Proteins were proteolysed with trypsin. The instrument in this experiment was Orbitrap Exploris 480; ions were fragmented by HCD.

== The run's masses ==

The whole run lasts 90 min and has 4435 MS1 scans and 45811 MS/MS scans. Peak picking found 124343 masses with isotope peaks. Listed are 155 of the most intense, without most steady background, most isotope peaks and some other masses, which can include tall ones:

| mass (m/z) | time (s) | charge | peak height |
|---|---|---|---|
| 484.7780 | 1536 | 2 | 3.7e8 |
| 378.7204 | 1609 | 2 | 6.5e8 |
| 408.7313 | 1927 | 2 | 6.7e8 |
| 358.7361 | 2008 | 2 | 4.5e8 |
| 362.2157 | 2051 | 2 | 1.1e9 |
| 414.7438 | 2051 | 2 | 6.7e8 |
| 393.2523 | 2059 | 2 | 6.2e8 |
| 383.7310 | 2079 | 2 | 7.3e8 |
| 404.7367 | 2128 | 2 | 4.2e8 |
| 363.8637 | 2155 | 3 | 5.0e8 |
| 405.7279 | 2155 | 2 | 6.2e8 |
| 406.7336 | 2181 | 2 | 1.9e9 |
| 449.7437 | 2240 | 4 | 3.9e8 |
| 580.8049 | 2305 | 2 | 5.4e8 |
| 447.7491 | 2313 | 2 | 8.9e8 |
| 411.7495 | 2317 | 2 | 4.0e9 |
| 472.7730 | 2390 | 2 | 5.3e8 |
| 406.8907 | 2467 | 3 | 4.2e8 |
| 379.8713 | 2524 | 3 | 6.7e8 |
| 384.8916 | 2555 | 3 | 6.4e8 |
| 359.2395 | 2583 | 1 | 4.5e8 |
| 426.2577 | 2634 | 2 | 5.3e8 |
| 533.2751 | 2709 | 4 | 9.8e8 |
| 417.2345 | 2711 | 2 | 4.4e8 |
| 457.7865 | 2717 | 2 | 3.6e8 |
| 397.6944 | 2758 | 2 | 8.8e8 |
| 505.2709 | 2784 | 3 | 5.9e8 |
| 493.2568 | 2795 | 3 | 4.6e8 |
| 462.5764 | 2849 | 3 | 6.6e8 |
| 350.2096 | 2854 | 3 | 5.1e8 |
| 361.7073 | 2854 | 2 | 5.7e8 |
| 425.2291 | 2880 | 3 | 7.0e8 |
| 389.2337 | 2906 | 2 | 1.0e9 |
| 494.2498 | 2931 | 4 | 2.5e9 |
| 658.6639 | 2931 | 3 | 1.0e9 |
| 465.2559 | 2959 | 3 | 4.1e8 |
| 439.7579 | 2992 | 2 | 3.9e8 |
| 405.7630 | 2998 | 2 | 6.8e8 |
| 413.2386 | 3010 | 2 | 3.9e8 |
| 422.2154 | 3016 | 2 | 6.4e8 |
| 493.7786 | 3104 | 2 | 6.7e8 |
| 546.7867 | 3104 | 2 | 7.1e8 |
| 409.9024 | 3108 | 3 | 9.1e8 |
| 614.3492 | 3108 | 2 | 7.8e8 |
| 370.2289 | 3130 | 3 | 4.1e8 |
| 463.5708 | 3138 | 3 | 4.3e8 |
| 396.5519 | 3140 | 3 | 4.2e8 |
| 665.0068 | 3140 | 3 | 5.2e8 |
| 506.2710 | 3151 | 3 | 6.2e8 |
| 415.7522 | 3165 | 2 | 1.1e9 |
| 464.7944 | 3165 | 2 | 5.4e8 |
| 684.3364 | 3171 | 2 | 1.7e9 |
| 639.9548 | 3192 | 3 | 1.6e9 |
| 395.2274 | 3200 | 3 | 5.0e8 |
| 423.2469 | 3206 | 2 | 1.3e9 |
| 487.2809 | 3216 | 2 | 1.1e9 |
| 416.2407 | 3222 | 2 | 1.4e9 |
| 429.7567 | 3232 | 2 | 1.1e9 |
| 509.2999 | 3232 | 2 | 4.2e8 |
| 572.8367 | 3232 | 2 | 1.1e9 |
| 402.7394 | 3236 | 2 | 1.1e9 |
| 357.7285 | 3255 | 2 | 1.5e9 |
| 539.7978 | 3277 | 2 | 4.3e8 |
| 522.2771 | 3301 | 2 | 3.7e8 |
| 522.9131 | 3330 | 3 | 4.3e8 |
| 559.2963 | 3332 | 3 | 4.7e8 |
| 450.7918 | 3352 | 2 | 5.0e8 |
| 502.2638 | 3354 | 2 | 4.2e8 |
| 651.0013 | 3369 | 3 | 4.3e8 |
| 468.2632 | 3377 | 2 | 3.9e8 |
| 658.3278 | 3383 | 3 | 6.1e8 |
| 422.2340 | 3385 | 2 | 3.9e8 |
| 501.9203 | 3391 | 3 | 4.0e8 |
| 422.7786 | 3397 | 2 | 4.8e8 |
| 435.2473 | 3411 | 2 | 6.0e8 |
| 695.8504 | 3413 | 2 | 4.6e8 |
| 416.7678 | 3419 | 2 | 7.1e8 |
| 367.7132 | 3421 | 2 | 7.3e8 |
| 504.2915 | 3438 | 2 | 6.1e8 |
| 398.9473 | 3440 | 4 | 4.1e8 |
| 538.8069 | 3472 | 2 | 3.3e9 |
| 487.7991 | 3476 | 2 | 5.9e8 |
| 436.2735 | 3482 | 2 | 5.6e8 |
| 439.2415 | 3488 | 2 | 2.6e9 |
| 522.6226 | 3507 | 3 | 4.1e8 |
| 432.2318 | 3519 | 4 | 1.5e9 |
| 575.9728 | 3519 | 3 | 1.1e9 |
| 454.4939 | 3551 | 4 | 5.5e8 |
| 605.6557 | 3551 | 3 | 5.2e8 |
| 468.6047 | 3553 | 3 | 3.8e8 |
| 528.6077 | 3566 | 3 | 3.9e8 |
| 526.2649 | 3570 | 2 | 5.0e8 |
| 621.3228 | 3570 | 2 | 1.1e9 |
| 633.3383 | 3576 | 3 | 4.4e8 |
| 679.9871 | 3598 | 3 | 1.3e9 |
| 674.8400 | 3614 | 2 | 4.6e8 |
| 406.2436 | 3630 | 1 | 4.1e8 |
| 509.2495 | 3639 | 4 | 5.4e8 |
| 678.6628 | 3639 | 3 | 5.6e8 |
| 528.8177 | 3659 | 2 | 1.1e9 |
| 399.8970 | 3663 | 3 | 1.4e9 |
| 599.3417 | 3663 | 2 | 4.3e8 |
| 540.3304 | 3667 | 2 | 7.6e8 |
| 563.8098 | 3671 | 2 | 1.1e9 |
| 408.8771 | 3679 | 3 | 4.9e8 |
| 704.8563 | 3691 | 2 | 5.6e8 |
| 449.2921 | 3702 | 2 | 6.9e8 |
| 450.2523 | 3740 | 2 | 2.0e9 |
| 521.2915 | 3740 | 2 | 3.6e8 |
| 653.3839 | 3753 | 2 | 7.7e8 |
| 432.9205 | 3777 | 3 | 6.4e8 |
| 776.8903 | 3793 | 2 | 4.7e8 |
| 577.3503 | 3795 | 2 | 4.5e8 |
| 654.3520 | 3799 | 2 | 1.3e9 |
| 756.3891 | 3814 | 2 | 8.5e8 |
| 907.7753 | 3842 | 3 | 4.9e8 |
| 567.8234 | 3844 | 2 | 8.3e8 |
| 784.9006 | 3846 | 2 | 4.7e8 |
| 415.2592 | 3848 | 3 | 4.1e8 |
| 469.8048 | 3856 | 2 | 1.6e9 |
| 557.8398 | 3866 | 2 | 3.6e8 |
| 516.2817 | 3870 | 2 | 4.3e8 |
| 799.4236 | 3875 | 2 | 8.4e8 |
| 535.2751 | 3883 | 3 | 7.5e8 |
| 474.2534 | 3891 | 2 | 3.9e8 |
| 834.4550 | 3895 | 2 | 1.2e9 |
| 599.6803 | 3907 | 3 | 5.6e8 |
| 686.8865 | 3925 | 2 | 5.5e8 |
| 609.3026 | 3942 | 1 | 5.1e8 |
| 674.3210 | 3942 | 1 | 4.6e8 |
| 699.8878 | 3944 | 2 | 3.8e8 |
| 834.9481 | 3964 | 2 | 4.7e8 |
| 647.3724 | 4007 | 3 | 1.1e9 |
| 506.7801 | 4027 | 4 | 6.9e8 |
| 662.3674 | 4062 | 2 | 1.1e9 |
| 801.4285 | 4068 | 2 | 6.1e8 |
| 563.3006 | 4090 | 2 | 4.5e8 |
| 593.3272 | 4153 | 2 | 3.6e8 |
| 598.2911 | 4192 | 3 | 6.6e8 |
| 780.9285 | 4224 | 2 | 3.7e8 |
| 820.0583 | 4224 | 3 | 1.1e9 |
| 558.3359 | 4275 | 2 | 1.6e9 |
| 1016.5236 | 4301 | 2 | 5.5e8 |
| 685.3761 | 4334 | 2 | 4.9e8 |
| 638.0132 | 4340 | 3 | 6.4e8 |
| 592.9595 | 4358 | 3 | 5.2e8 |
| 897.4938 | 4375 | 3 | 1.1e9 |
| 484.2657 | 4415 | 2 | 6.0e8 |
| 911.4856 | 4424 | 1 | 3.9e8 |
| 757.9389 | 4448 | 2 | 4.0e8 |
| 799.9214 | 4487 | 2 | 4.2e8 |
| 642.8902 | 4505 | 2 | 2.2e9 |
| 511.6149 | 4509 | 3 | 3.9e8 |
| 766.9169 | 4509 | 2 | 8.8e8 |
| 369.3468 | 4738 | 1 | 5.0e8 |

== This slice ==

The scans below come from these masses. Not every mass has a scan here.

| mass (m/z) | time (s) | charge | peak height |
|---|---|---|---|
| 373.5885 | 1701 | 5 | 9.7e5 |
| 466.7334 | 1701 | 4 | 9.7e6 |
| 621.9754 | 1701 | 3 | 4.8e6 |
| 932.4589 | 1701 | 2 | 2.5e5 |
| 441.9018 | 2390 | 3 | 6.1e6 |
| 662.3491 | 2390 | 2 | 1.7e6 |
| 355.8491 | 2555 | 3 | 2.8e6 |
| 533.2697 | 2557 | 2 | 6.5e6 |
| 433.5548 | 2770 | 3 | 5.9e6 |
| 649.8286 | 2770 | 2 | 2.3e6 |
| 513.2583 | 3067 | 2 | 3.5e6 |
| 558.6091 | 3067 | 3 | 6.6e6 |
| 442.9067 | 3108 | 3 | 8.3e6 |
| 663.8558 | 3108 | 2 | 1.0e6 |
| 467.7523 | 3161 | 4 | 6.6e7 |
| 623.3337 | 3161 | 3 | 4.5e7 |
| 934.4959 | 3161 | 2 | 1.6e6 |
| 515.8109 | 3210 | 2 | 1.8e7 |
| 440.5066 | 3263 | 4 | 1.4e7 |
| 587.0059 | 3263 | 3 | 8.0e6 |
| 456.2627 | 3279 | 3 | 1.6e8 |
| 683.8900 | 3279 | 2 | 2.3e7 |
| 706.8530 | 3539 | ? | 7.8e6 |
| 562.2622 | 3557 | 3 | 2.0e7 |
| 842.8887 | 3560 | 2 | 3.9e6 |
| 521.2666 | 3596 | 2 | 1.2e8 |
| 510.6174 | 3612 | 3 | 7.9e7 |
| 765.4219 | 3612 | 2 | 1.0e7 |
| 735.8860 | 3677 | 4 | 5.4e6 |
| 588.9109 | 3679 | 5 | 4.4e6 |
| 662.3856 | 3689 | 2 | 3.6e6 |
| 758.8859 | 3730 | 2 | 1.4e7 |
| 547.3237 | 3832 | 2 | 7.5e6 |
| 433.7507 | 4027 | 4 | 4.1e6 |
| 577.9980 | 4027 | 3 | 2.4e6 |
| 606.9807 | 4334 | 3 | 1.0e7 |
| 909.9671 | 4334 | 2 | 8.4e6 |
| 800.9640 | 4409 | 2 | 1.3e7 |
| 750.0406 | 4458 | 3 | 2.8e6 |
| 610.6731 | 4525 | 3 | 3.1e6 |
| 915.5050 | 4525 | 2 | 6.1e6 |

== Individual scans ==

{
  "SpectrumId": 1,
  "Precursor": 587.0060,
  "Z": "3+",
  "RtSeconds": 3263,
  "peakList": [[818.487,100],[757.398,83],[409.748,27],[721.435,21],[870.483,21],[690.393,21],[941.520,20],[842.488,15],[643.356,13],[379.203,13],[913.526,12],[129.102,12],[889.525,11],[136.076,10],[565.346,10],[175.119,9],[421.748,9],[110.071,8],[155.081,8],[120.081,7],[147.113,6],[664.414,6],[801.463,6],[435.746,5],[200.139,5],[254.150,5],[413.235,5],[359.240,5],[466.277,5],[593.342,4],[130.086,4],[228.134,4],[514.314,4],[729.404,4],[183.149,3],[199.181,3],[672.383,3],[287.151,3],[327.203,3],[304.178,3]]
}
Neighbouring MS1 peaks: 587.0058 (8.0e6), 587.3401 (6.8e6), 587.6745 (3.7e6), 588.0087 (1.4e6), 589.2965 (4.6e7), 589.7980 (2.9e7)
ID: FRPIENIAPGVVYRK
ID confidence: 99%
Peak assignments: 818.487 -> y7; 757.398 -> b6; 409.748 -> y7^2; 721.435 -> y6; 870.483 -> b7; 941.520 -> b8; 842.488 -> a7; 643.356 -> b5; 379.203 -> b6^2; 913.526 -> a8; 129.102 -> y1-18; 889.525 -> y8; 136.076 -> immonium Y; 565.346 -> y4; 155.081 -> internal PG; 120.081 -> immonium F; 147.113 -> y1; 664.414 -> y5; 801.463 -> y7-17; 435.746 -> b7^2; 200.139 -> internal NI-28; 254.150 -> internal PGV; 466.277 -> y3; 130.086 -> y1-17; 228.134 -> internal NI; 514.314 -> b4; 729.404 -> a6; 672.383 -> internal PGVVYR; 287.151 -> b2-17; 304.178 -> b2

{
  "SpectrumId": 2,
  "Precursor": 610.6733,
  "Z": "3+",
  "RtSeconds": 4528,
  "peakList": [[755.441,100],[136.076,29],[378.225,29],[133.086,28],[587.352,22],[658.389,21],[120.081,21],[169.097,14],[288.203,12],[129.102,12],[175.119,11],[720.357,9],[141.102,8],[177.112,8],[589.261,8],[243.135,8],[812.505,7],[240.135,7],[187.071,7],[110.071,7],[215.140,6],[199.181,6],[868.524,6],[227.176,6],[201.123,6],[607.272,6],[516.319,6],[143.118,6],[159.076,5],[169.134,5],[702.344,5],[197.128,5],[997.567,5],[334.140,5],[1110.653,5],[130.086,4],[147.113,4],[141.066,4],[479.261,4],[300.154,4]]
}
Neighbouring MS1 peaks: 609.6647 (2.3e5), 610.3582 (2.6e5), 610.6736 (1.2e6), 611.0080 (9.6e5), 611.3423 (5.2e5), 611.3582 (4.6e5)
ID: ADYGSIILEIPAAVELR
ID confidence: 99%
Peak assignments: 755.441 -> y7; 136.076 -> immonium Y; 378.225 -> y7^2; 587.352 -> y5; 658.389 -> y6; 169.097 -> internal PA; 288.203 -> y2; 175.119 -> y1; 720.357 -> b7; 141.102 -> internal PA-28; 589.261 -> b6-18; 243.135 -> internal LE; 240.135 -> internal PAA; 187.071 -> b2; 215.140 -> internal LE-28; 199.181 -> internal II-28; 868.524 -> y8; 227.176 -> internal II; 201.123 -> internal SI; 607.272 -> b6; 516.319 -> y4; 159.076 -> a2; 702.344 -> b7-18; 997.567 -> y9; 1110.653 -> y10; 300.154 -> internal AVE

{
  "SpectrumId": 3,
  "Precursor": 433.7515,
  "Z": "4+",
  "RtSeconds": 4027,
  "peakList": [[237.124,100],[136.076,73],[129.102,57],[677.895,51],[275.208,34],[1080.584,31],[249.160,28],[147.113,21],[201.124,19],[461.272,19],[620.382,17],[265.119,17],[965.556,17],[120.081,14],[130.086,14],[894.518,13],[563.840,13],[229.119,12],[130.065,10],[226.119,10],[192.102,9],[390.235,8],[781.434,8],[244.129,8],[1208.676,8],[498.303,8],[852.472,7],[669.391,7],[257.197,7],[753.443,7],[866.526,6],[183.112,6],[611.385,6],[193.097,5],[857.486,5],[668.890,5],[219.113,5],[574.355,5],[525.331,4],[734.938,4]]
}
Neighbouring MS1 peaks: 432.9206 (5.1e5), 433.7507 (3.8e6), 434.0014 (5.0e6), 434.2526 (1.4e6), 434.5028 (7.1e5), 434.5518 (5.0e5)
ID: TYIDLIRPWLADKK
ID confidence: 99%
Peak assignments: 237.124 -> a2; 136.076 -> immonium Y; 129.102 -> y1-18; 677.895 -> y11^2; 275.208 -> y2; 147.113 -> y1; 201.124 -> internal ID-28; 461.272 -> y4; 620.382 -> y10^2; 265.119 -> b2; 130.086 -> y1-17; 563.840 -> y9^2; 229.119 -> internal ID; 390.235 -> y3; 244.129 -> internal DK; 498.303 -> internal DLIR; 669.391 -> y11-18^2 M+1; 257.197 -> y2-18; 857.486 -> y7; 668.890 -> y11-18^2; 574.355 -> y5

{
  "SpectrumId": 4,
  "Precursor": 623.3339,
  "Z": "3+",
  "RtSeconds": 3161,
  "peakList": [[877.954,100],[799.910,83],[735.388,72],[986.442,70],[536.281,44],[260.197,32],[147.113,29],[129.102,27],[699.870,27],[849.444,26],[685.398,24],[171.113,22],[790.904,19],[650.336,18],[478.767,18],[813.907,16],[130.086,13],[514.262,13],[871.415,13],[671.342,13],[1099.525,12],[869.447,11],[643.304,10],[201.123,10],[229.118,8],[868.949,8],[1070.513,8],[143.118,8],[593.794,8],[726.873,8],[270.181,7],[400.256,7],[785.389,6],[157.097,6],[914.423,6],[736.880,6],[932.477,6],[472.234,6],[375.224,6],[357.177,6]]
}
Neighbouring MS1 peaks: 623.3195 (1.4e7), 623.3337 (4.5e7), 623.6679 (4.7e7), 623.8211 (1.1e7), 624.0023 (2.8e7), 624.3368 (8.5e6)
ID: LGVEAVLDDRDERPGVK
ID confidence: 99%
Peak assignments: 877.954 -> y16^2; 799.910 -> y14^2; 735.388 -> y13^2; 536.281 -> y9^2; 147.113 -> y1; 129.102 -> y1-18; 699.870 -> y12^2; 849.444 -> y15^2; 685.398 -> y6; 171.113 -> b2; 790.904 -> y14-18^2; 650.336 -> y11^2; 478.767 -> y8^2; 130.086 -> y1-17; 869.447 -> y16-17^2; 201.123 -> internal VE-28; 229.118 -> internal VE; 868.949 -> y16-18^2; 143.118 -> a2; 593.794 -> y10^2; 726.873 -> y13-17^2; 270.181 -> b3; 400.256 -> y4; 157.097 -> internal GV; 357.177 -> internal GVEA
Likely interfering peptide: RLEDELDDLK, charge 2, m/z 623.32; its peaks: 260.197 -> y2; 375.224 -> y3; 514.262 -> b4; 643.304 -> b5; 871.415 -> b7; 986.442 -> b8; 1099.525 -> b9

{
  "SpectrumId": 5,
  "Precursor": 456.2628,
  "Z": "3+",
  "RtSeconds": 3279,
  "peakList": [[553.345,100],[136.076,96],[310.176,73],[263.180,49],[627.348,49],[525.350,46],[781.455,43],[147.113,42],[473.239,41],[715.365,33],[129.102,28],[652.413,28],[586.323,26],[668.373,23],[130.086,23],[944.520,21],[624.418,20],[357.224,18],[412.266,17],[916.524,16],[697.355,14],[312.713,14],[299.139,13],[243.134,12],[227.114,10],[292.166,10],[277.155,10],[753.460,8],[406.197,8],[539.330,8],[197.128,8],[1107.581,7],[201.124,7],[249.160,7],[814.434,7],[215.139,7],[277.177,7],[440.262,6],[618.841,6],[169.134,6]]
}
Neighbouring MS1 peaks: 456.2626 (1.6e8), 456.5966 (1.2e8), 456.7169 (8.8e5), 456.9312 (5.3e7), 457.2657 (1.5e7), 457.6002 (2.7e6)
ID: LSRPVVELYYK
ID confidence: 99%
Peak assignments: 553.345 -> b5; 136.076 -> immonium Y; 310.176 -> y2; 627.348 -> y10^2; 525.350 -> a5; 781.455 -> b7; 147.113 -> y1; 473.239 -> y3; 715.365 -> y5; 129.102 -> y1-18; 652.413 -> b6; 586.323 -> y4; 130.086 -> y1-17; 624.418 -> a6; 357.224 -> b3; 697.355 -> y5-18; 243.134 -> internal EL; 292.166 -> y2-18; 277.155 -> internal LY; 753.460 -> a7; 406.197 -> internal ELY; 197.128 -> internal PV; 201.124 -> b2; 249.160 -> internal LY-28; 814.434 -> y6; 215.139 -> internal EL-28; 277.177 -> b5^2; 440.262 -> internal SRPV; 169.134 -> internal PV-28

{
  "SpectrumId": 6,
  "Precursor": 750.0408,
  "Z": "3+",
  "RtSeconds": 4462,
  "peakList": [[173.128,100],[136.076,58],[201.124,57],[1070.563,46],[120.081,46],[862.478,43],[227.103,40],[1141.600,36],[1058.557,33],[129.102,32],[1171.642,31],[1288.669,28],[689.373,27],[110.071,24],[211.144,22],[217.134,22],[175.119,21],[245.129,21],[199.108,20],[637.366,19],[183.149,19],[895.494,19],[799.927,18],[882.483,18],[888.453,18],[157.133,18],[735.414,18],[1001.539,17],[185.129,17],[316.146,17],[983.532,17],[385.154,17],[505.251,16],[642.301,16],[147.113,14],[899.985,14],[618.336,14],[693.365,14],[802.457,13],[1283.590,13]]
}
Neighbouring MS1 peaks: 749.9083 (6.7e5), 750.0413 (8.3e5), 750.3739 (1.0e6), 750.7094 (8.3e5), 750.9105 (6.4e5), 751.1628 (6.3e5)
ID: LEDLHQDFDAVYLAIGSWR
ID confidence: 90%
Peak assignments: 136.076 -> immonium Y; 120.081 -> immonium F; 689.373 -> y6; 110.071 -> immonium H; 175.119 -> y1; 505.251 -> y4; 642.301 -> b11^2; 618.336 -> y5; 802.457 -> y7; 1283.590 -> b11
Likely interfering peptide: SLVIHSPQPELSLAENILYMLRPNHK, charge 4, m/z 750.66; its peaks: 147.113 -> y1; 201.124 -> b2; 637.366 -> b6; 862.478 -> b8; 895.494 -> y7; 1058.557 -> y8; 1171.642 -> y9

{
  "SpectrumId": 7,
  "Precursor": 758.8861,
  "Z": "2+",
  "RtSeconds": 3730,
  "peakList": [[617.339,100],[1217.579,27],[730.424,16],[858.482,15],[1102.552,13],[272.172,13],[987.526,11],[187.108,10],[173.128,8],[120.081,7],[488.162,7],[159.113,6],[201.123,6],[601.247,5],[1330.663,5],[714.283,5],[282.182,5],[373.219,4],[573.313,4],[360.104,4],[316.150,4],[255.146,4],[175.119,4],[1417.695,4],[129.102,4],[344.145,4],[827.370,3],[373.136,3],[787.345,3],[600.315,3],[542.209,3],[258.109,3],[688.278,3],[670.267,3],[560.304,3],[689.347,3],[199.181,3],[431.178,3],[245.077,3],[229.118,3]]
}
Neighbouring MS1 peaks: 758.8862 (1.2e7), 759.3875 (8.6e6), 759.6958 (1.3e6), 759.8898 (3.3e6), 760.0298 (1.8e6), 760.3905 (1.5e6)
ID: VSIDDEQIPFTPR
ID confidence: 99%
Peak assignments: 617.339 -> y5; 1217.579 -> y10; 730.424 -> y6; 858.482 -> y7; 1102.552 -> y9; 272.172 -> y2; 987.526 -> y8; 187.108 -> b2; 173.128 -> internal SI-28; 120.081 -> immonium F; 488.162 -> internal DDEQ; 159.113 -> a2; 201.123 -> internal SI; 1330.663 -> y11; 282.182 -> b3-18; 373.219 -> y3; 360.104 -> internal DDE; 316.150 -> internal SID; 255.146 -> y2-17; 175.119 -> y1; 1417.695 -> y12; 344.145 -> internal IDD; 373.136 -> internal DEQ; 787.345 -> b7; 600.315 -> y5-17; 258.109 -> internal EQ; 431.178 -> internal SIDD; 245.077 -> internal DE; 229.118 -> internal ID
Likely interfering peptide: THM(+15.99)AQEILDGFDTLEGQEVK, charge 3, m/z 759.70; its peaks: 560.304 -> y5; 689.347 -> y6; 714.283 -> b6; 827.370 -> b7

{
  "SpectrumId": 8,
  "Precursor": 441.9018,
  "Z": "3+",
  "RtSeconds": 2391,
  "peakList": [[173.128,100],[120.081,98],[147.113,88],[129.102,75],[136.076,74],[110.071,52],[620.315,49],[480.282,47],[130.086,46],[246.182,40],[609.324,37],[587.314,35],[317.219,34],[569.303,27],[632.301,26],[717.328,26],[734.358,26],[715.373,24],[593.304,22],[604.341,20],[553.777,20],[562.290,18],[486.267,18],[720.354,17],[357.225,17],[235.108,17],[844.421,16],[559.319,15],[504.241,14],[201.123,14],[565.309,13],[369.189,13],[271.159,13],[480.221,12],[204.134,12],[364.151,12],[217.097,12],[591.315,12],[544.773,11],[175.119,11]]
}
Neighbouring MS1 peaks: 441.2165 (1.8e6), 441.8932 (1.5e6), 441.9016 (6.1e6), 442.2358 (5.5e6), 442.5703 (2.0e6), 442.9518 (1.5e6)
ID: SLRETQEYAVK
ID confidence: 99%
Peak assignments: 173.128 -> a2; 147.113 -> y1; 129.102 -> y1-18; 136.076 -> immonium Y; 480.282 -> y4; 130.086 -> y1-17; 246.182 -> y2; 609.324 -> y5; 587.314 -> b5; 317.219 -> y3; 569.303 -> b5-18; 715.373 -> b6; 553.777 -> y9-17^2; 562.290 -> y9^2; 486.267 -> b4; 720.354 -> y6-17; 357.225 -> b3; 235.108 -> internal YA; 844.421 -> b7; 559.319 -> a5; 504.241 -> b8^2; 201.123 -> b2; 364.151 -> internal EYA; 591.315 -> y5-18

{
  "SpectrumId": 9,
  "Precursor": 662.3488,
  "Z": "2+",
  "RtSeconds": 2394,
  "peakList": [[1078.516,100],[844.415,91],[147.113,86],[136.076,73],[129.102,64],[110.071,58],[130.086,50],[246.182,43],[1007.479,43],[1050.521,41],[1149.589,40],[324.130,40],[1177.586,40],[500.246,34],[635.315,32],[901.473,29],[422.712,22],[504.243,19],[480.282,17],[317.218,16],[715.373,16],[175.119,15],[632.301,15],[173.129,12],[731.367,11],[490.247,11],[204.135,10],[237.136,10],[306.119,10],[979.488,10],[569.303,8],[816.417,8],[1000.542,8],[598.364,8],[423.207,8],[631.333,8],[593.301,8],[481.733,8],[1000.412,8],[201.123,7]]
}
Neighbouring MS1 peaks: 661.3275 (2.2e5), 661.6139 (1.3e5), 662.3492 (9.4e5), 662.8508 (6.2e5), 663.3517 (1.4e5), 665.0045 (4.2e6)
The same neutral mass as scan 8, at another charge and at about the same time. The peaks in common include that scan's b2, b6, b7, b8^2, y1, y2, y3 and y4.
ID: SLRETQEYAVK
ID confidence: 99%
Peak assignments: 1078.516 -> b9; 844.415 -> b7; 147.113 -> y1; 136.076 -> immonium Y; 129.102 -> y1-18; 130.086 -> y1-17; 246.182 -> y2; 1007.479 -> b8; 1050.521 -> a9; 1149.589 -> a10; 1177.586 -> b10; 422.712 -> b7^2; 504.243 -> b8^2; 480.282 -> y4; 317.218 -> y3; 715.373 -> b6; 173.129 -> a2; 979.488 -> a8; 569.303 -> b5-18; 816.417 -> a7; 201.123 -> b2

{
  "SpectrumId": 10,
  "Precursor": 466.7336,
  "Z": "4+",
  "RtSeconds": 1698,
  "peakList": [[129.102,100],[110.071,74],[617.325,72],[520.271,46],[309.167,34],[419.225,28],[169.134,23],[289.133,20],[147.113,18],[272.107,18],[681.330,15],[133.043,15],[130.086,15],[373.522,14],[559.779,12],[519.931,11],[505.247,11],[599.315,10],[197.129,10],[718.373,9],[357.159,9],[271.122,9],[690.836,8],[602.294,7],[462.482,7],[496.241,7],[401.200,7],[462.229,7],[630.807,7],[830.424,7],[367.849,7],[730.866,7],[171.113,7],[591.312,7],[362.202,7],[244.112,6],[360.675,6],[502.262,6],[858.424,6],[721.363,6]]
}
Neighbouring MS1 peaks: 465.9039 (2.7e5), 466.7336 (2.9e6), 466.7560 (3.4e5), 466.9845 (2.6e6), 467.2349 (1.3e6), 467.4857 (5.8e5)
ID: KC(+57.02)PVTGHTQHTPTGGGTK
ID confidence: 90%
Peak assignments: 129.102 -> y1-18; 110.071 -> immonium H; 617.325 -> y7; 520.271 -> y6; 309.167 -> y7^2; 419.225 -> y5; 169.134 -> internal PV-28; 289.133 -> b2; 147.113 -> y1; 272.107 -> b2-17; 681.330 -> y14-18^2; 133.043 -> immonium C(cam); 130.086 -> y1-17; 505.247 -> b9^2; 599.315 -> y7-18; 197.129 -> internal PV; 718.373 -> y8; 357.159 -> internal C(+57.02)PV; 271.122 -> b2-18; 602.294 -> y12-18^2; 462.482 -> precursor-17^4; 496.241 -> b9-18^2; 462.229 -> precursor-18^4; 630.807 -> y13-18^2; 730.866 -> y15-18^2; 362.202 -> y4; 502.262 -> y6-18

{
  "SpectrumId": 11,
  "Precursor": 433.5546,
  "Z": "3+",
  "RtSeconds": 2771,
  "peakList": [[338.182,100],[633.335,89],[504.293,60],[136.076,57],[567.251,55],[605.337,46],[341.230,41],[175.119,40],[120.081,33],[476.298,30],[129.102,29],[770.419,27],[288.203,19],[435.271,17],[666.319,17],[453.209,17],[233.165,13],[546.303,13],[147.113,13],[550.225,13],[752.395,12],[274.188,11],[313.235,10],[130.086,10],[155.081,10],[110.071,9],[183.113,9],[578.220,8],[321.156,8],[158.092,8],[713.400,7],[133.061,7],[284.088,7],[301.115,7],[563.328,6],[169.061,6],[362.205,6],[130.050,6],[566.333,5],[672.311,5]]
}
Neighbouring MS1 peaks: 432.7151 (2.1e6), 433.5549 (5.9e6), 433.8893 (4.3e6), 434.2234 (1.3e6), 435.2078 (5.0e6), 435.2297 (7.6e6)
ID: RLAYEVNDYR
ID confidence: 99%
Peak assignments: 338.182 -> y2; 633.335 -> b5; 504.293 -> b4; 136.076 -> immonium Y; 567.251 -> y4; 605.337 -> a5; 341.230 -> b3; 175.119 -> y1; 476.298 -> a4; 666.319 -> y5; 453.209 -> y3; 550.225 -> y4-17; 313.235 -> a3; 321.156 -> y2-17; 158.092 -> y1-17

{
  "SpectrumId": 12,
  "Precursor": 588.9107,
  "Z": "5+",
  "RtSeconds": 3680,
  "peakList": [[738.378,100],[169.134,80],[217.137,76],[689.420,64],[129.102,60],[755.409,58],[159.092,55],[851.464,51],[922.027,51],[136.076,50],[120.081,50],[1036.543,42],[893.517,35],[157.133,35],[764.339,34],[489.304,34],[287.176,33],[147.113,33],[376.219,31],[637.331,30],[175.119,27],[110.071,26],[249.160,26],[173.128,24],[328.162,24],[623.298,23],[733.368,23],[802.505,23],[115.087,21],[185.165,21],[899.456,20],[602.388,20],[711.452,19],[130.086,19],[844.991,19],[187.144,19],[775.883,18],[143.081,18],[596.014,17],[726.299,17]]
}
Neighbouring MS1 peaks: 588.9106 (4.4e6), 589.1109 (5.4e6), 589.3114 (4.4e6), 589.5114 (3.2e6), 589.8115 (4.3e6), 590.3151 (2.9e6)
ID: IMNGTHNMAQGPAMSRKEALLSLLTGAK
ID confidence: 90%
Peak assignments: 217.137 -> a2; 689.420 -> y7; 129.102 -> y1-18; 922.027 -> y18^2; 893.517 -> y17^2; 489.304 -> y5; 147.113 -> y1; 376.219 -> y4; 110.071 -> immonium H; 802.505 -> y8; 602.388 -> y6; 130.086 -> y1-17; 844.991 -> y16^2; 596.014 -> y17^3

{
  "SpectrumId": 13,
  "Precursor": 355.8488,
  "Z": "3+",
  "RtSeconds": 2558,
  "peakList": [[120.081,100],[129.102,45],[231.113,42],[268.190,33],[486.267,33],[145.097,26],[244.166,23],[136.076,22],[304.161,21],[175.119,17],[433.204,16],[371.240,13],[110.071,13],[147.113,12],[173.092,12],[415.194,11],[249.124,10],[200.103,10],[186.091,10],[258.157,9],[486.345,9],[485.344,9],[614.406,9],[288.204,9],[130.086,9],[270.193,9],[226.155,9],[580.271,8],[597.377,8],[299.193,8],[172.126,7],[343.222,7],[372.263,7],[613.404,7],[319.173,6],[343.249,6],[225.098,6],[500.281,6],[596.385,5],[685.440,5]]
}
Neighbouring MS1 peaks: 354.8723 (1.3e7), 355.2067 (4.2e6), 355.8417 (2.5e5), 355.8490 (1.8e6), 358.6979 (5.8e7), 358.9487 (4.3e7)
ID: RTIDFEER
ID confidence: 99%
Peak assignments: 120.081 -> immonium F; 486.267 -> b4; 304.161 -> y2; 175.119 -> y1; 433.204 -> y3; 371.240 -> b3; 415.194 -> y3-18; 258.157 -> b2; 580.271 -> y4; 343.249 -> a3

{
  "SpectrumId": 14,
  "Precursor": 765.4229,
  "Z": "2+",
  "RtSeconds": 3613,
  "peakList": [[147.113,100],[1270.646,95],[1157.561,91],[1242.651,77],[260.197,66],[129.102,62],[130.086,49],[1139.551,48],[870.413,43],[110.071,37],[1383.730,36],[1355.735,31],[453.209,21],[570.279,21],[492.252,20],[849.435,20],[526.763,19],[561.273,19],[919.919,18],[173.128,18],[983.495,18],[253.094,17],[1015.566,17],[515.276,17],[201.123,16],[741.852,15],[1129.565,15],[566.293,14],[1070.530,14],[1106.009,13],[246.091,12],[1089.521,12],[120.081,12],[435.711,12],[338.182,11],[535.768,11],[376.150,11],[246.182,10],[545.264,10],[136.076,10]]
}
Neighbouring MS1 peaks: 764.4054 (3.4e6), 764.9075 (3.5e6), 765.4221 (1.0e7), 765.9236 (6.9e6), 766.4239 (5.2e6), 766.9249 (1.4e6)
ID: MNLRPEEISSIIK
ID confidence: 99%
Peak assignments: 147.113 -> y1; 1270.646 -> b11; 1157.561 -> b10; 1242.651 -> a11; 260.197 -> y2; 129.102 -> y1-18; 130.086 -> y1-17; 1139.551 -> b10-18; 870.413 -> b7; 1383.730 -> b12; 1355.735 -> a12; 570.279 -> b10-18^2; 492.252 -> b8^2; 526.763 -> b9-18^2; 173.128 -> internal IS-28; 983.495 -> b8; 1015.566 -> y9; 515.276 -> b4; 201.123 -> internal IS; 1129.565 -> a10; 1070.530 -> b9; 246.091 -> b2; 435.711 -> b7^2; 535.768 -> b9^2

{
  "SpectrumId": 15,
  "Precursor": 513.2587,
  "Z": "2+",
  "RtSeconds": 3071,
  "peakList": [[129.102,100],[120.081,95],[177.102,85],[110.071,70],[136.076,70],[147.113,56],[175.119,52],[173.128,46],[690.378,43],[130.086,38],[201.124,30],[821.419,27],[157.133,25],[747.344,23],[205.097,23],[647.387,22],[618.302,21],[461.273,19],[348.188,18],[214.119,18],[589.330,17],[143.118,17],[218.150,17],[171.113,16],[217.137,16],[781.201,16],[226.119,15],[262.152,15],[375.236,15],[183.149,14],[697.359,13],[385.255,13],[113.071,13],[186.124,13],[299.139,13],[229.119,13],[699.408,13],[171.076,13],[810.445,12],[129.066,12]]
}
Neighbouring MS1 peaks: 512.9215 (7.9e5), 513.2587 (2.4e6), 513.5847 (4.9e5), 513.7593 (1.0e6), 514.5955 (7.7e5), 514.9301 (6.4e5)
ID: GFMTQLNSK
ID confidence: 98%
Peak assignments: 129.102 -> y1-18; 120.081 -> immonium F; 177.102 -> a2; 147.113 -> y1; 690.378 -> y6; 130.086 -> y1-17; 821.419 -> y7; 205.097 -> b2; 461.273 -> y4; 348.188 -> y3; 589.330 -> y5

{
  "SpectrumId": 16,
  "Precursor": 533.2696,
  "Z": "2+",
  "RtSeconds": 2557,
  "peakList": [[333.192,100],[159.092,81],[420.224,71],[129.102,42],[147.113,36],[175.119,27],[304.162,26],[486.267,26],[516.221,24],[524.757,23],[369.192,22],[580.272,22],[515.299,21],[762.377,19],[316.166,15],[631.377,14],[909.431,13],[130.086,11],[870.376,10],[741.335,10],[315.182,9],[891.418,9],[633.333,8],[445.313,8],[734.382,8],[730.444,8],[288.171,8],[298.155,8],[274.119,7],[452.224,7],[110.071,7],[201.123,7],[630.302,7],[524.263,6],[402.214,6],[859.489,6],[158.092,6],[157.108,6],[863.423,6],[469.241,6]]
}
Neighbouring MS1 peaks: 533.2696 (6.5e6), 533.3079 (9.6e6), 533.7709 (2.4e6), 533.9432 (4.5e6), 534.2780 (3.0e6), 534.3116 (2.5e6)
The same neutral mass as scan 13, at another charge and at about the same time. Recurring here: that scan's b4, y1, y2 and y4.
ID: RTIDFEER
ID confidence: 99%
Peak assignments: 175.119 -> y1; 304.162 -> y2; 486.267 -> b4; 524.757 -> precursor-17^2; 580.272 -> y4; 762.377 -> b6; 909.431 -> y7; 891.418 -> b7; 633.333 -> b5; 734.382 -> a6; 524.263 -> precursor-18^2; 158.092 -> y1-17; 157.108 -> y1-18; 863.423 -> a7; 469.241 -> b4-17
Likely interfering peptide: RPM(+15.99)DPQEVADGLKK, charge 3, m/z 533.94; its peaks: 147.113 -> y1; 445.313 -> y4; 516.221 -> b4; 631.377 -> y6; 730.444 -> y7; 741.335 -> b6; 859.489 -> y8; 870.376 -> b7

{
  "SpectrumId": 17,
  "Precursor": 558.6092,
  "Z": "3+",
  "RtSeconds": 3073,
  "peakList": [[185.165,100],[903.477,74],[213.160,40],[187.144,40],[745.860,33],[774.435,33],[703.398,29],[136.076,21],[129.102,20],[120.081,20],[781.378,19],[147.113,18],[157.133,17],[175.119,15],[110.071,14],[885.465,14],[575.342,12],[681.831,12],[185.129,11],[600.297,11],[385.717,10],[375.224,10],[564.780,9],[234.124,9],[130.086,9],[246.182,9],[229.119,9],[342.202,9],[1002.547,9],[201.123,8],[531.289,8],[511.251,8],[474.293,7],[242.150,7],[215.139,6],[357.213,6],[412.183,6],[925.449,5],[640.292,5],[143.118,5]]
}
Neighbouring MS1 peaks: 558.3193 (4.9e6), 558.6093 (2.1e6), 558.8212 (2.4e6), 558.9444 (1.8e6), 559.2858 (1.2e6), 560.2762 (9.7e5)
ID: TINFANEATHEDIAK
ID confidence: 60%
Close rivals: something unlisted - 40%
Peak assignments: 187.144 -> a2; 129.102 -> y1-18; 120.081 -> immonium F; 147.113 -> y1; 110.071 -> immonium H; 130.086 -> y1-17; 201.123 -> y2-17; 215.139 -> b2
Likely interfering peptide: LVEAGATVEVK, charge 2, m/z 558.32; its peaks: 213.160 -> b2; 246.182 -> y2; 342.202 -> b3; 375.224 -> y3; 474.293 -> y4; 575.342 -> y5; 703.398 -> y7; 774.435 -> y8; 903.477 -> y9; 1002.547 -> y10

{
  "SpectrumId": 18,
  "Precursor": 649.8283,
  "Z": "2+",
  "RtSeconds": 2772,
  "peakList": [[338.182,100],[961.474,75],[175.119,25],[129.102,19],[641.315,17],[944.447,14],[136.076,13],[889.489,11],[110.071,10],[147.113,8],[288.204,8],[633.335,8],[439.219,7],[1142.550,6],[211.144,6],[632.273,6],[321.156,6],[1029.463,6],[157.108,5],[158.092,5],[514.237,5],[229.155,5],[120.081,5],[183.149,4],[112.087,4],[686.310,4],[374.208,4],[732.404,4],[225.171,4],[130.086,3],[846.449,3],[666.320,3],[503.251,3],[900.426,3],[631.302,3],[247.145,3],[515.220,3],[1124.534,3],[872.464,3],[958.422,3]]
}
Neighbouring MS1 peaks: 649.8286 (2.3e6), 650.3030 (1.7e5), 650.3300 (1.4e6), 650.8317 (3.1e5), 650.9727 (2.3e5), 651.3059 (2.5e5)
Same neutral mass as scan 11, in a different charge state and at about the same time. Shared peaks include scan 11's b5, y1, y2 and y5.
ID: RLAYEVNDYR
ID confidence: 99%
Peak assignments: 338.182 -> y2; 961.474 -> b8; 175.119 -> y1; 641.315 -> precursor-17^2; 944.447 -> b8-17; 136.076 -> immonium Y; 633.335 -> b5; 1142.550 -> y9; 321.156 -> y2-17; 1029.463 -> y8; 157.108 -> y1-18; 158.092 -> y1-17; 112.087 -> immonium R-17; 732.404 -> b6; 846.449 -> b7; 666.320 -> y5; 1124.534 -> b9; 958.422 -> y7

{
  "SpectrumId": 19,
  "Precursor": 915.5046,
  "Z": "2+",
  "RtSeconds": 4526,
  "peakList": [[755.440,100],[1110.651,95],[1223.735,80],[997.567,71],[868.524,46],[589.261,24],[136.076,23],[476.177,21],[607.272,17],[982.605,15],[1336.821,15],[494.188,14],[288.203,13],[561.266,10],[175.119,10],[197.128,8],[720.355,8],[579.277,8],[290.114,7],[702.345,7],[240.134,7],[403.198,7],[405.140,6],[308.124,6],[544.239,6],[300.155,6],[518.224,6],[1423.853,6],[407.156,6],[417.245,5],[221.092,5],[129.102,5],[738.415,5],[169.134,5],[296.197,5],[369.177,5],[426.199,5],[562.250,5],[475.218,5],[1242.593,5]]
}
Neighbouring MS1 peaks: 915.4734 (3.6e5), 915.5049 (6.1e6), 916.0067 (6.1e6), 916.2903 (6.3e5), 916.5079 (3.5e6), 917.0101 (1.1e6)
Same neutral mass as scan 2, in a different charge state and at about the same time. Shared peaks include that scan's b6, b7, y1, y2, y7, y8, y9 and y10.
ID: ADYGSIILEIPAAVELR
ID confidence: 99%
Peak assignments: 755.440 -> y7; 1110.651 -> y10; 1223.735 -> y11; 997.567 -> y9; 868.524 -> y8; 589.261 -> b6-18; 136.076 -> immonium Y; 476.177 -> b5-18; 607.272 -> b6; 1336.821 -> y12; 494.188 -> b5; 288.203 -> y2; 175.119 -> y1; 720.355 -> b7; 579.277 -> a6; 290.114 -> internal YGS-18; 702.345 -> b7-18; 240.134 -> internal PAA; 308.124 -> internal YGS; 300.155 -> internal AVE; 1423.853 -> y13; 407.156 -> b4; 417.245 -> y3; 221.092 -> internal YG; 738.415 -> y7-17

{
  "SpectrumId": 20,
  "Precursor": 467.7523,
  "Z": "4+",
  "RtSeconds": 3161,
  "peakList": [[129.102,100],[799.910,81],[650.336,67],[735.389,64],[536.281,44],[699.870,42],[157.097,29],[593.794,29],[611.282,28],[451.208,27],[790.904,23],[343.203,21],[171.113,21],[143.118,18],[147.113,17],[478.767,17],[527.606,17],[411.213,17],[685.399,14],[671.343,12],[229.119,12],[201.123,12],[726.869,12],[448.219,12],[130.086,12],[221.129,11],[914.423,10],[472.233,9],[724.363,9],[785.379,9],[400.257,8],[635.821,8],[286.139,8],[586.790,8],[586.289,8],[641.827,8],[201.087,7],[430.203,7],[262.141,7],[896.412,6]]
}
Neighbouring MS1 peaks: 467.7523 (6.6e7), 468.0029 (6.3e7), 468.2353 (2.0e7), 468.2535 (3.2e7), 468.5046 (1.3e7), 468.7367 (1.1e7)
Same neutral mass as scan 4, at another charge and at about the same time. The peaks in common include that scan's y6, y8^2, y9^2, y10^2, y11^2, y12^2, y13^2 and y14^2.
ID: LGVEAVLDDRDERPGVK
ID confidence: 99%
Peak assignments: 129.102 -> y1-18; 799.910 -> y14^2; 650.336 -> y11^2; 735.389 -> y13^2; 536.281 -> y9^2; 699.870 -> y12^2; 157.097 -> internal GV; 593.794 -> y10^2; 790.904 -> y14-18^2; 343.203 -> y6^2; 171.113 -> b2; 143.118 -> a2; 147.113 -> y1; 478.767 -> y8^2; 685.399 -> y6; 229.119 -> internal VE; 201.123 -> internal VE-28; 726.869 -> y13-17^2; 130.086 -> y1-17; 400.257 -> y4; 286.139 -> internal GVE; 641.827 -> y11-17^2; 201.087 -> internal EA

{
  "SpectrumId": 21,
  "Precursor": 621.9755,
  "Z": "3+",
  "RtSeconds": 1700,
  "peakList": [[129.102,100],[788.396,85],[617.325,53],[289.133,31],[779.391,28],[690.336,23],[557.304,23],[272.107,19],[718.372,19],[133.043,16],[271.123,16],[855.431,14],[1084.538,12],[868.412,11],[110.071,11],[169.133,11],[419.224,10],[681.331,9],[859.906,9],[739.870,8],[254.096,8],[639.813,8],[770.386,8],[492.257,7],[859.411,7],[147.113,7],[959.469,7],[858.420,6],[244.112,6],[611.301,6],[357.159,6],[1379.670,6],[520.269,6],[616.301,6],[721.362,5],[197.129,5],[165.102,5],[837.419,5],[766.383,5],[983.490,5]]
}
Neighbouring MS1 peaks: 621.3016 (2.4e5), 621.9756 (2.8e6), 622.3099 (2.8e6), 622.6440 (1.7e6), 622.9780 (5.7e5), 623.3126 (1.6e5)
The same neutral mass as scan 10, in a different charge state and at about the same time. Recurring here: scan 10's b2, y1, y5, y6, y7 and y8.
ID: KC(+57.02)PVTGHTQHTPTGGGTK
ID confidence: 99%
Peak assignments: 129.102 -> y1-18; 788.396 -> y16^2; 617.325 -> y7; 289.133 -> b2; 779.391 -> y16-18^2; 690.336 -> y14^2; 272.107 -> b2-17; 718.372 -> y8; 133.043 -> immonium C(cam); 271.123 -> b2-18; 855.431 -> y9; 1084.538 -> y11; 868.412 -> y17^2; 110.071 -> immonium H; 169.133 -> internal PV-28; 419.224 -> y5; 681.331 -> y14-18^2; 859.906 -> y17-17^2; 739.870 -> y15^2; 639.813 -> y13^2; 492.257 -> internal PVTGH; 859.411 -> b17^2; 147.113 -> y1; 611.301 -> y12^2; 357.159 -> internal C(+57.02)PV; 1379.670 -> y14; 520.269 -> y6; 616.301 -> precursor-17^3; 197.129 -> internal PV; 837.419 -> y9-18; 983.490 -> y10

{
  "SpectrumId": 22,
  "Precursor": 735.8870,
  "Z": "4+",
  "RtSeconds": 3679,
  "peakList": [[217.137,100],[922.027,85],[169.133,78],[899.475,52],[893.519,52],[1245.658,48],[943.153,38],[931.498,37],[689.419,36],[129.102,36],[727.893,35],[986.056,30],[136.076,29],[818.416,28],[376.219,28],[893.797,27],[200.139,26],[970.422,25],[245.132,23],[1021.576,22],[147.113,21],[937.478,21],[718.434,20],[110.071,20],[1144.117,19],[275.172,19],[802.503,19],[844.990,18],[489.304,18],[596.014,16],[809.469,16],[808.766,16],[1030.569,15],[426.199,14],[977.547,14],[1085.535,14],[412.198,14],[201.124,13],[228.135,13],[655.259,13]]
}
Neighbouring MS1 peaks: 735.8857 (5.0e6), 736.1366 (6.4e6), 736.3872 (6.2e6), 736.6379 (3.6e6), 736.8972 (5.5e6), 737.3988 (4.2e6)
Same neutral mass as scan 12, in a different charge state and at about the same time. Recurring here: that scan's y4, y5, y7, y8, y16^2, y17^2, y17^3 and y18^2.
ID: IMNGTHNMAQGPAMSRKEALLSLLTGAK
ID confidence: 99%
Peak assignments: 217.137 -> a2; 922.027 -> y18^2; 899.475 -> y26^3; 893.519 -> y17^2; 943.153 -> y27^3; 689.419 -> y7; 129.102 -> y1-18; 986.056 -> y19^2; 376.219 -> y4; 200.139 -> y2-18; 970.422 -> b9; 245.132 -> b2; 1021.576 -> y20^2; 147.113 -> y1; 110.071 -> immonium H; 1144.117 -> y22^2; 275.172 -> y3; 802.503 -> y8; 844.990 -> y16^2; 489.304 -> y5; 596.014 -> y17^3; 809.469 -> y15^2; 808.766 -> y23^3; 977.547 -> y19-17^2; 201.124 -> y2-17

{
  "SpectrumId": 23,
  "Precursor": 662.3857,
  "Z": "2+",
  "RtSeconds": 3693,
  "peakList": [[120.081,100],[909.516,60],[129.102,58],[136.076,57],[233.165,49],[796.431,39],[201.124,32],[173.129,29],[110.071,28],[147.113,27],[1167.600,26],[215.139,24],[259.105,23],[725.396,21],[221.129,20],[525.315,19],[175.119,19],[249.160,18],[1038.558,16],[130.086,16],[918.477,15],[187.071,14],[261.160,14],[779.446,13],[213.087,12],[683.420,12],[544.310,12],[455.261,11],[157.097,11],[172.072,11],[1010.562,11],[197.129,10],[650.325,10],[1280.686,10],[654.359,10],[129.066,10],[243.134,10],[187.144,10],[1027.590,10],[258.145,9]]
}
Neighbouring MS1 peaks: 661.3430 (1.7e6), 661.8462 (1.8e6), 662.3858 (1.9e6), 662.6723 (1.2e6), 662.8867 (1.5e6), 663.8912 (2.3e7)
ID: SILTPEGPQILR
ID confidence: 90%
Peak assignments: 909.516 -> y8; 201.124 -> b2; 173.129 -> a2; 175.119 -> y1; 683.420 -> y6; 455.261 -> y8^2; 1010.562 -> y9

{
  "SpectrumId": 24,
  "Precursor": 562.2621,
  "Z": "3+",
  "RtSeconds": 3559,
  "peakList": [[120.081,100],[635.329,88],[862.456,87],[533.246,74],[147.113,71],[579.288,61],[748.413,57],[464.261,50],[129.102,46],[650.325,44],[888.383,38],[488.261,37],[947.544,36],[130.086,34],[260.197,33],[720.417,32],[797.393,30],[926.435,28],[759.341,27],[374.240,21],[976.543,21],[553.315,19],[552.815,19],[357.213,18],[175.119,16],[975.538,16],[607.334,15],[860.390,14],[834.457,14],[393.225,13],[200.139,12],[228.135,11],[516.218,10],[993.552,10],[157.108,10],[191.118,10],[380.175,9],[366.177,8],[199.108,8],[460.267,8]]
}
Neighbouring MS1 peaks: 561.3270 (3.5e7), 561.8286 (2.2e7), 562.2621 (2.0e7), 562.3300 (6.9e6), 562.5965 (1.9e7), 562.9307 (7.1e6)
ID: FRDNPEEFADAFAR
ID confidence: 99%
Peak assignments: 120.081 -> immonium F; 533.246 -> b4; 579.288 -> y5; 464.261 -> y4; 650.325 -> y6; 888.383 -> b7; 797.393 -> y7; 926.435 -> y8; 759.341 -> b6; 175.119 -> y1; 860.390 -> a7; 393.225 -> y3; 516.218 -> b4-17; 157.108 -> y1-18; 380.175 -> b6^2
Likely interfering peptide: RSPFFINLK, charge 2, m/z 561.33; its peaks: 147.113 -> y1; 260.197 -> y2; 374.240 -> y3; 488.261 -> b4; 635.329 -> b5; 748.413 -> b6; 862.456 -> b7; 975.538 -> b8

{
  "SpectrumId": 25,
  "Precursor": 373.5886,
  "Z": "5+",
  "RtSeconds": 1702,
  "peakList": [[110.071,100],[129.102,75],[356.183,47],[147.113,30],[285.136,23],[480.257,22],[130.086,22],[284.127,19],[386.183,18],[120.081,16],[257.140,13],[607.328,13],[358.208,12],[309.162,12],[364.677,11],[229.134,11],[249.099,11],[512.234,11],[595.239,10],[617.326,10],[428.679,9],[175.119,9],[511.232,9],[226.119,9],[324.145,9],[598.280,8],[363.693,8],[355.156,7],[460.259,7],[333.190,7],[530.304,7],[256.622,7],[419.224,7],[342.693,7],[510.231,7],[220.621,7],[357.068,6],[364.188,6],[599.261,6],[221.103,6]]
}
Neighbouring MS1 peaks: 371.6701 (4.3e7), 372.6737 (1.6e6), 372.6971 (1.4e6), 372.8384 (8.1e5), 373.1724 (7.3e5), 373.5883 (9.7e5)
The same neutral mass as scan 10, at another charge and at about the same time. Shared peaks include scan 10's y1, y5, y7 and y7^2.
ID: KC(+57.02)PVTGHTQHTPTGGGTK
ID confidence: 60%
Close rivals: something unlisted - 40%
Peak assignments: 110.071 -> immonium H; 129.102 -> y1-18; 147.113 -> y1; 285.136 -> b5-17^2; 130.086 -> y1-17; 386.183 -> b3; 309.162 -> y7^2; 617.326 -> y7; 419.224 -> y5

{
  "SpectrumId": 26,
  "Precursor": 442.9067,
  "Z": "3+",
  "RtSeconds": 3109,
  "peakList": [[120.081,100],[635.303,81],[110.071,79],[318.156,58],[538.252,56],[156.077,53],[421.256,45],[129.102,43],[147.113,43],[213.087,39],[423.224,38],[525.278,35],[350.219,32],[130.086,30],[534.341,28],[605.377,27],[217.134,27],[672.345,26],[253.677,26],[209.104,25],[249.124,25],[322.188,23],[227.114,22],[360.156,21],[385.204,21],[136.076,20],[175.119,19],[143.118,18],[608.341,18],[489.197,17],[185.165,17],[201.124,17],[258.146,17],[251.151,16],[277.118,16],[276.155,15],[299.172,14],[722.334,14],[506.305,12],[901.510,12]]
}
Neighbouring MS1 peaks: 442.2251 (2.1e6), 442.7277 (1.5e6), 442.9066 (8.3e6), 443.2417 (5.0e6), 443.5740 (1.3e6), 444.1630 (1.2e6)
ID: VLHALASPDFEK
ID confidence: 99%
Peak assignments: 120.081 -> immonium F; 635.303 -> y5; 110.071 -> immonium H; 318.156 -> y5^2; 538.252 -> y4; 421.256 -> b4; 129.102 -> y1-18; 147.113 -> y1; 213.087 -> internal PD; 423.224 -> y3; 350.219 -> b3; 130.086 -> y1-17; 534.341 -> b5; 605.377 -> b6; 209.104 -> internal HA; 249.124 -> internal FE-28; 322.188 -> internal LHA; 360.156 -> internal PDF; 489.197 -> internal PDFE; 185.165 -> a2; 258.146 -> y2-18; 251.151 -> internal LH; 277.118 -> internal FE; 276.155 -> y2; 722.334 -> y6

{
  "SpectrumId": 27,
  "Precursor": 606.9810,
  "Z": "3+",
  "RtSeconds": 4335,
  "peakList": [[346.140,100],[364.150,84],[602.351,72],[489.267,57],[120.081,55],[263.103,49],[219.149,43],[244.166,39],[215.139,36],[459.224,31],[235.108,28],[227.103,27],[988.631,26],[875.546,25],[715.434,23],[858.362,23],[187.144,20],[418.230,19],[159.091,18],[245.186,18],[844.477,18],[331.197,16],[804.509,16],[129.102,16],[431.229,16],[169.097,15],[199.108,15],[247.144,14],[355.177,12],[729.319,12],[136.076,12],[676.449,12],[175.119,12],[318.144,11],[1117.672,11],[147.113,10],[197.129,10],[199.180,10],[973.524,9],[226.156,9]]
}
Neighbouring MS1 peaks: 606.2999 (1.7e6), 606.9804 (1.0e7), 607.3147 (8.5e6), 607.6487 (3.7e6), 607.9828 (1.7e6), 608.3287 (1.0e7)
ID: VFPAWSSAEEILASSPK
ID confidence: 99%
Peak assignments: 602.351 -> y6; 489.267 -> y5; 120.081 -> immonium F; 219.149 -> a2; 244.166 -> y2; 715.434 -> y7; 418.230 -> y4; 159.091 -> immonium W; 844.477 -> y8; 331.197 -> y3; 129.102 -> y1-18; 247.144 -> b2; 355.177 -> internal PAW; 147.113 -> y1; 973.524 -> y9; 226.156 -> y2-18

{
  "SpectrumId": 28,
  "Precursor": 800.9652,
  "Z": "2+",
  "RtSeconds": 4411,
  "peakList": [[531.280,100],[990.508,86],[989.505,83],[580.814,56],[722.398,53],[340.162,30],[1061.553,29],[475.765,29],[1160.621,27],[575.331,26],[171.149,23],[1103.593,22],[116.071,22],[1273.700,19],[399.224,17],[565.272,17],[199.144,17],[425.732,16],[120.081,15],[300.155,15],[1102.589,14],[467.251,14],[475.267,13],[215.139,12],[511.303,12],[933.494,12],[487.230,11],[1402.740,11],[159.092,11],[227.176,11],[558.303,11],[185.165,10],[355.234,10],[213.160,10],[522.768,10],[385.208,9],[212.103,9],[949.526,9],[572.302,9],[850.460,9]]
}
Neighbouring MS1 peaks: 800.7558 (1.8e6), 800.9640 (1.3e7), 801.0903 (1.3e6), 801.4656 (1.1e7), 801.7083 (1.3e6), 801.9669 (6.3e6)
ID: NPHLIFPNQVILVP
ID confidence: 99%
Peak assignments: 531.280 -> b9^2; 580.814 -> b10^2; 722.398 -> b6; 340.162 -> internal PNQ; 1061.553 -> b9; 1160.621 -> b10; 575.331 -> b5; 116.071 -> y1; 1273.700 -> b11; 120.081 -> immonium F; 467.251 -> b8^2; 215.139 -> y2; 511.303 -> internal HLIF; 933.494 -> b8; 487.230 -> internal FPNQ; 227.176 -> internal LI; 558.303 -> b5-17; 185.165 -> internal VI-28; 213.160 -> internal VI; 522.768 -> b9-17^2; 212.103 -> b2; 572.302 -> b10-17^2
Likely interfering peptide: VVEGLLPVLDNFER, charge 2, m/z 800.44; its peaks: 199.144 -> b2; 385.208 -> b4; 565.272 -> y4; 989.505 -> y8; 1102.589 -> y9

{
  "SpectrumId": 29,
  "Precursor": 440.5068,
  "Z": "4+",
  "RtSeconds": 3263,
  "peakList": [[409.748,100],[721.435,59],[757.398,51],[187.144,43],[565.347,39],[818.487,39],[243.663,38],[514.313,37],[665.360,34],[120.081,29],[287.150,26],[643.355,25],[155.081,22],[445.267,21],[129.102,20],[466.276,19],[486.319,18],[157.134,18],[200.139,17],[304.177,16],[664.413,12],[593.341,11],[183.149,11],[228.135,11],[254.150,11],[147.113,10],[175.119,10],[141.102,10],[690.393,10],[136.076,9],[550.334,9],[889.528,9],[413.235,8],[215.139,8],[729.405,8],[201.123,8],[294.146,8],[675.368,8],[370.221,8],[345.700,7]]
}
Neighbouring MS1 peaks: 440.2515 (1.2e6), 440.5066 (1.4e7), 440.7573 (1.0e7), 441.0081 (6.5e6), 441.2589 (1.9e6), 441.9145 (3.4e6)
The same neutral mass as scan 1, at another charge and at about the same time. Shared peaks include that scan's y1, y3, y4, y5, y6, y7, y7^2 and y8.
ID: FRPIENIAPGVVYRK
ID confidence: 99%
Peak assignments: 409.748 -> y7^2; 721.435 -> y6; 757.398 -> b6; 565.347 -> y4; 818.487 -> y7; 514.313 -> b4; 120.081 -> immonium F; 287.150 -> b2-17; 643.355 -> b5; 155.081 -> internal PG; 445.267 -> y8^2; 129.102 -> y1-18; 466.276 -> y3; 486.319 -> a4; 200.139 -> internal NI-28; 304.177 -> b2; 664.413 -> y5; 228.135 -> internal NI; 254.150 -> internal PGV; 147.113 -> y1; 136.076 -> immonium Y; 889.528 -> y8; 729.405 -> a6

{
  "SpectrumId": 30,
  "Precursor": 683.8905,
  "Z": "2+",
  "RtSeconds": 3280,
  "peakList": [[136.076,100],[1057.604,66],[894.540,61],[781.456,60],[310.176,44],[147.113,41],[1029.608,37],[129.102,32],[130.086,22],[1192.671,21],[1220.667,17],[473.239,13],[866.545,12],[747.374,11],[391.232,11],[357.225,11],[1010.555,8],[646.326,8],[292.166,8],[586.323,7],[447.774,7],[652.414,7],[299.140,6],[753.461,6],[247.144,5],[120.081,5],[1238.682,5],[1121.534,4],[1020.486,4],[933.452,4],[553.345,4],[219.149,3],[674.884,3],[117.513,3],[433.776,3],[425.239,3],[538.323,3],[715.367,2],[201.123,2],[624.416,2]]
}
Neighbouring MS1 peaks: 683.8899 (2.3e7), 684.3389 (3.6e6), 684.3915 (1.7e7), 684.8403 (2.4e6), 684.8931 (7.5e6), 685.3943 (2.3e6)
Same neutral mass as scan 5, at another charge and at about the same time. Shared peaks include scan 5's b5, b6, b7, y1, y2, y3, y4 and y5.
ID: LSRPVVELYYK
ID confidence: 99%
Peak assignments: 136.076 -> immonium Y; 1057.604 -> b9; 894.540 -> b8; 781.456 -> b7; 310.176 -> y2; 147.113 -> y1; 1029.608 -> a9; 129.102 -> y1-18; 130.086 -> y1-17; 1192.671 -> a10; 1220.667 -> b10; 473.239 -> y3; 866.545 -> a8; 391.232 -> b7^2; 357.225 -> b3; 1010.555 -> y8; 292.166 -> y2-18; 586.323 -> y4; 447.774 -> b8^2; 652.414 -> b6; 753.461 -> a7; 553.345 -> b5; 674.884 -> precursor-18^2; 425.239 -> internal PVVE; 538.323 -> internal PVVEL; 715.367 -> y5; 201.123 -> b2; 624.416 -> a6
Likely interfering peptide: VFTSWTGGGAAASR, charge 2, m/z 684.34; its peaks: 247.144 -> b2; 646.326 -> y8; 747.374 -> y9; 933.452 -> y10; 1020.486 -> y11; 1121.534 -> y12

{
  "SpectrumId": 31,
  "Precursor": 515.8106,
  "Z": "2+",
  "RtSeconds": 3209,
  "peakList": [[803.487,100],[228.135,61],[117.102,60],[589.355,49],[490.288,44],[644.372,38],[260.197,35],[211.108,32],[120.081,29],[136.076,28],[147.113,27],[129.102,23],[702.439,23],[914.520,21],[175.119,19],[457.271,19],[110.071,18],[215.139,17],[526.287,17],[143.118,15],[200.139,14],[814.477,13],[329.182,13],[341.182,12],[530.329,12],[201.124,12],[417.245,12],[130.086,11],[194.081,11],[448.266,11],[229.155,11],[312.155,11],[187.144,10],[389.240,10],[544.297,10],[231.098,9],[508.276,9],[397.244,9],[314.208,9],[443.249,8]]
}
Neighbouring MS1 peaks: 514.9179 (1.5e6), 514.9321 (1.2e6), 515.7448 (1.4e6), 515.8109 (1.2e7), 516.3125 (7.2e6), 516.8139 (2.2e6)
ID: VQTIVTELK
ID confidence: 99%
Peak assignments: 803.487 -> y7; 228.135 -> b2; 589.355 -> y5; 490.288 -> y4; 260.197 -> y2; 211.108 -> b2-17; 147.113 -> y1; 129.102 -> y1-18; 702.439 -> y6; 914.520 -> y8-17; 457.271 -> y8-18^2; 215.139 -> internal TI; 200.139 -> a2; 329.182 -> b3; 201.124 -> internal VT; 130.086 -> y1-17; 312.155 -> b3-17; 187.144 -> internal TI-28; 389.240 -> y3; 231.098 -> internal TE; 314.208 -> internal TIV; 443.249 -> internal IVTE
Likely interfering peptide: ESGINLIER, charge 2, m/z 515.78; its peaks: 175.119 -> y1; 417.245 -> y3; 530.329 -> y4; 644.372 -> y5; 814.477 -> y7

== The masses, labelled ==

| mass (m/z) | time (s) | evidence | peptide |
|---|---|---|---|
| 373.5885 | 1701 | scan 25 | KC(+57.02)PVTGHTQHTPTGGGTK (uncertain) |
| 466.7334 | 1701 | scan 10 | KC(+57.02)PVTGHTQHTPTGGGTK |
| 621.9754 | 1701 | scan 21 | KC(+57.02)PVTGHTQHTPTGGGTK |
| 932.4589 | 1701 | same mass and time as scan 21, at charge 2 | KC(+57.02)PVTGHTQHTPTGGGTK |
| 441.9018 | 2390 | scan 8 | SLRETQEYAVK |
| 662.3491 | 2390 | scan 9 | SLRETQEYAVK |
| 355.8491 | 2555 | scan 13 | RTIDFEER |
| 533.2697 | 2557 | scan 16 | RTIDFEER |
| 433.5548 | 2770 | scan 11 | RLAYEVNDYR |
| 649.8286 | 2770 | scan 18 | RLAYEVNDYR |
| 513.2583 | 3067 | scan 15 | GFMTQLNSK |
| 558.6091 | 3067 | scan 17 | TINFANEATHEDIAK (uncertain) |
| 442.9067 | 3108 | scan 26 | VLHALASPDFEK |
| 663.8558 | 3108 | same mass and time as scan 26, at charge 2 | VLHALASPDFEK |
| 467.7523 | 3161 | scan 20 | LGVEAVLDDRDERPGVK |
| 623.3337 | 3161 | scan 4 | LGVEAVLDDRDERPGVK |
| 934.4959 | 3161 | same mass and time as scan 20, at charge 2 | LGVEAVLDDRDERPGVK |
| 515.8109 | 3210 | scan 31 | VQTIVTELK |
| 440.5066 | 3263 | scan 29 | FRPIENIAPGVVYRK |
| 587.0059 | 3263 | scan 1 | FRPIENIAPGVVYRK |
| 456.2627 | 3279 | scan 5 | LSRPVVELYYK |
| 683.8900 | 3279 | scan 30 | LSRPVVELYYK |
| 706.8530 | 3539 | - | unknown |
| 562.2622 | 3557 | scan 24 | FRDNPEEFADAFAR |
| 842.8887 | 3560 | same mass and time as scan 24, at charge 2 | FRDNPEEFADAFAR |
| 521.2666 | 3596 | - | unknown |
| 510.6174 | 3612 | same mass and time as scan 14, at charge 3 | MNLRPEEISSIIK |
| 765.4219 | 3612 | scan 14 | MNLRPEEISSIIK |
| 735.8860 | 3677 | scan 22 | IMNGTHNMAQGPAMSRKEALLSLLTGAK |
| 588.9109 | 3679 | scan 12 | IMNGTHNMAQGPAMSRKEALLSLLTGAK |
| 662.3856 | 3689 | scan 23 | SILTPEGPQILR |
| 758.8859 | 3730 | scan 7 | VSIDDEQIPFTPR |
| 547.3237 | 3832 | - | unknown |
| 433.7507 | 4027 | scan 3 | TYIDLIRPWLADKK |
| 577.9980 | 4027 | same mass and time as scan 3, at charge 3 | TYIDLIRPWLADKK |
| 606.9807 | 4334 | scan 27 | VFPAWSSAEEILASSPK |
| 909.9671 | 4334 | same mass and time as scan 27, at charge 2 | VFPAWSSAEEILASSPK |
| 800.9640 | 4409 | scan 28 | NPHLIFPNQVILVP |
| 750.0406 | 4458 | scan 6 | LEDLHQDFDAVYLAIGSWR |
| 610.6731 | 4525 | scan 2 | ADYGSIILEIPAAVELR |
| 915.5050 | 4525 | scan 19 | ADYGSIILEIPAAVELR |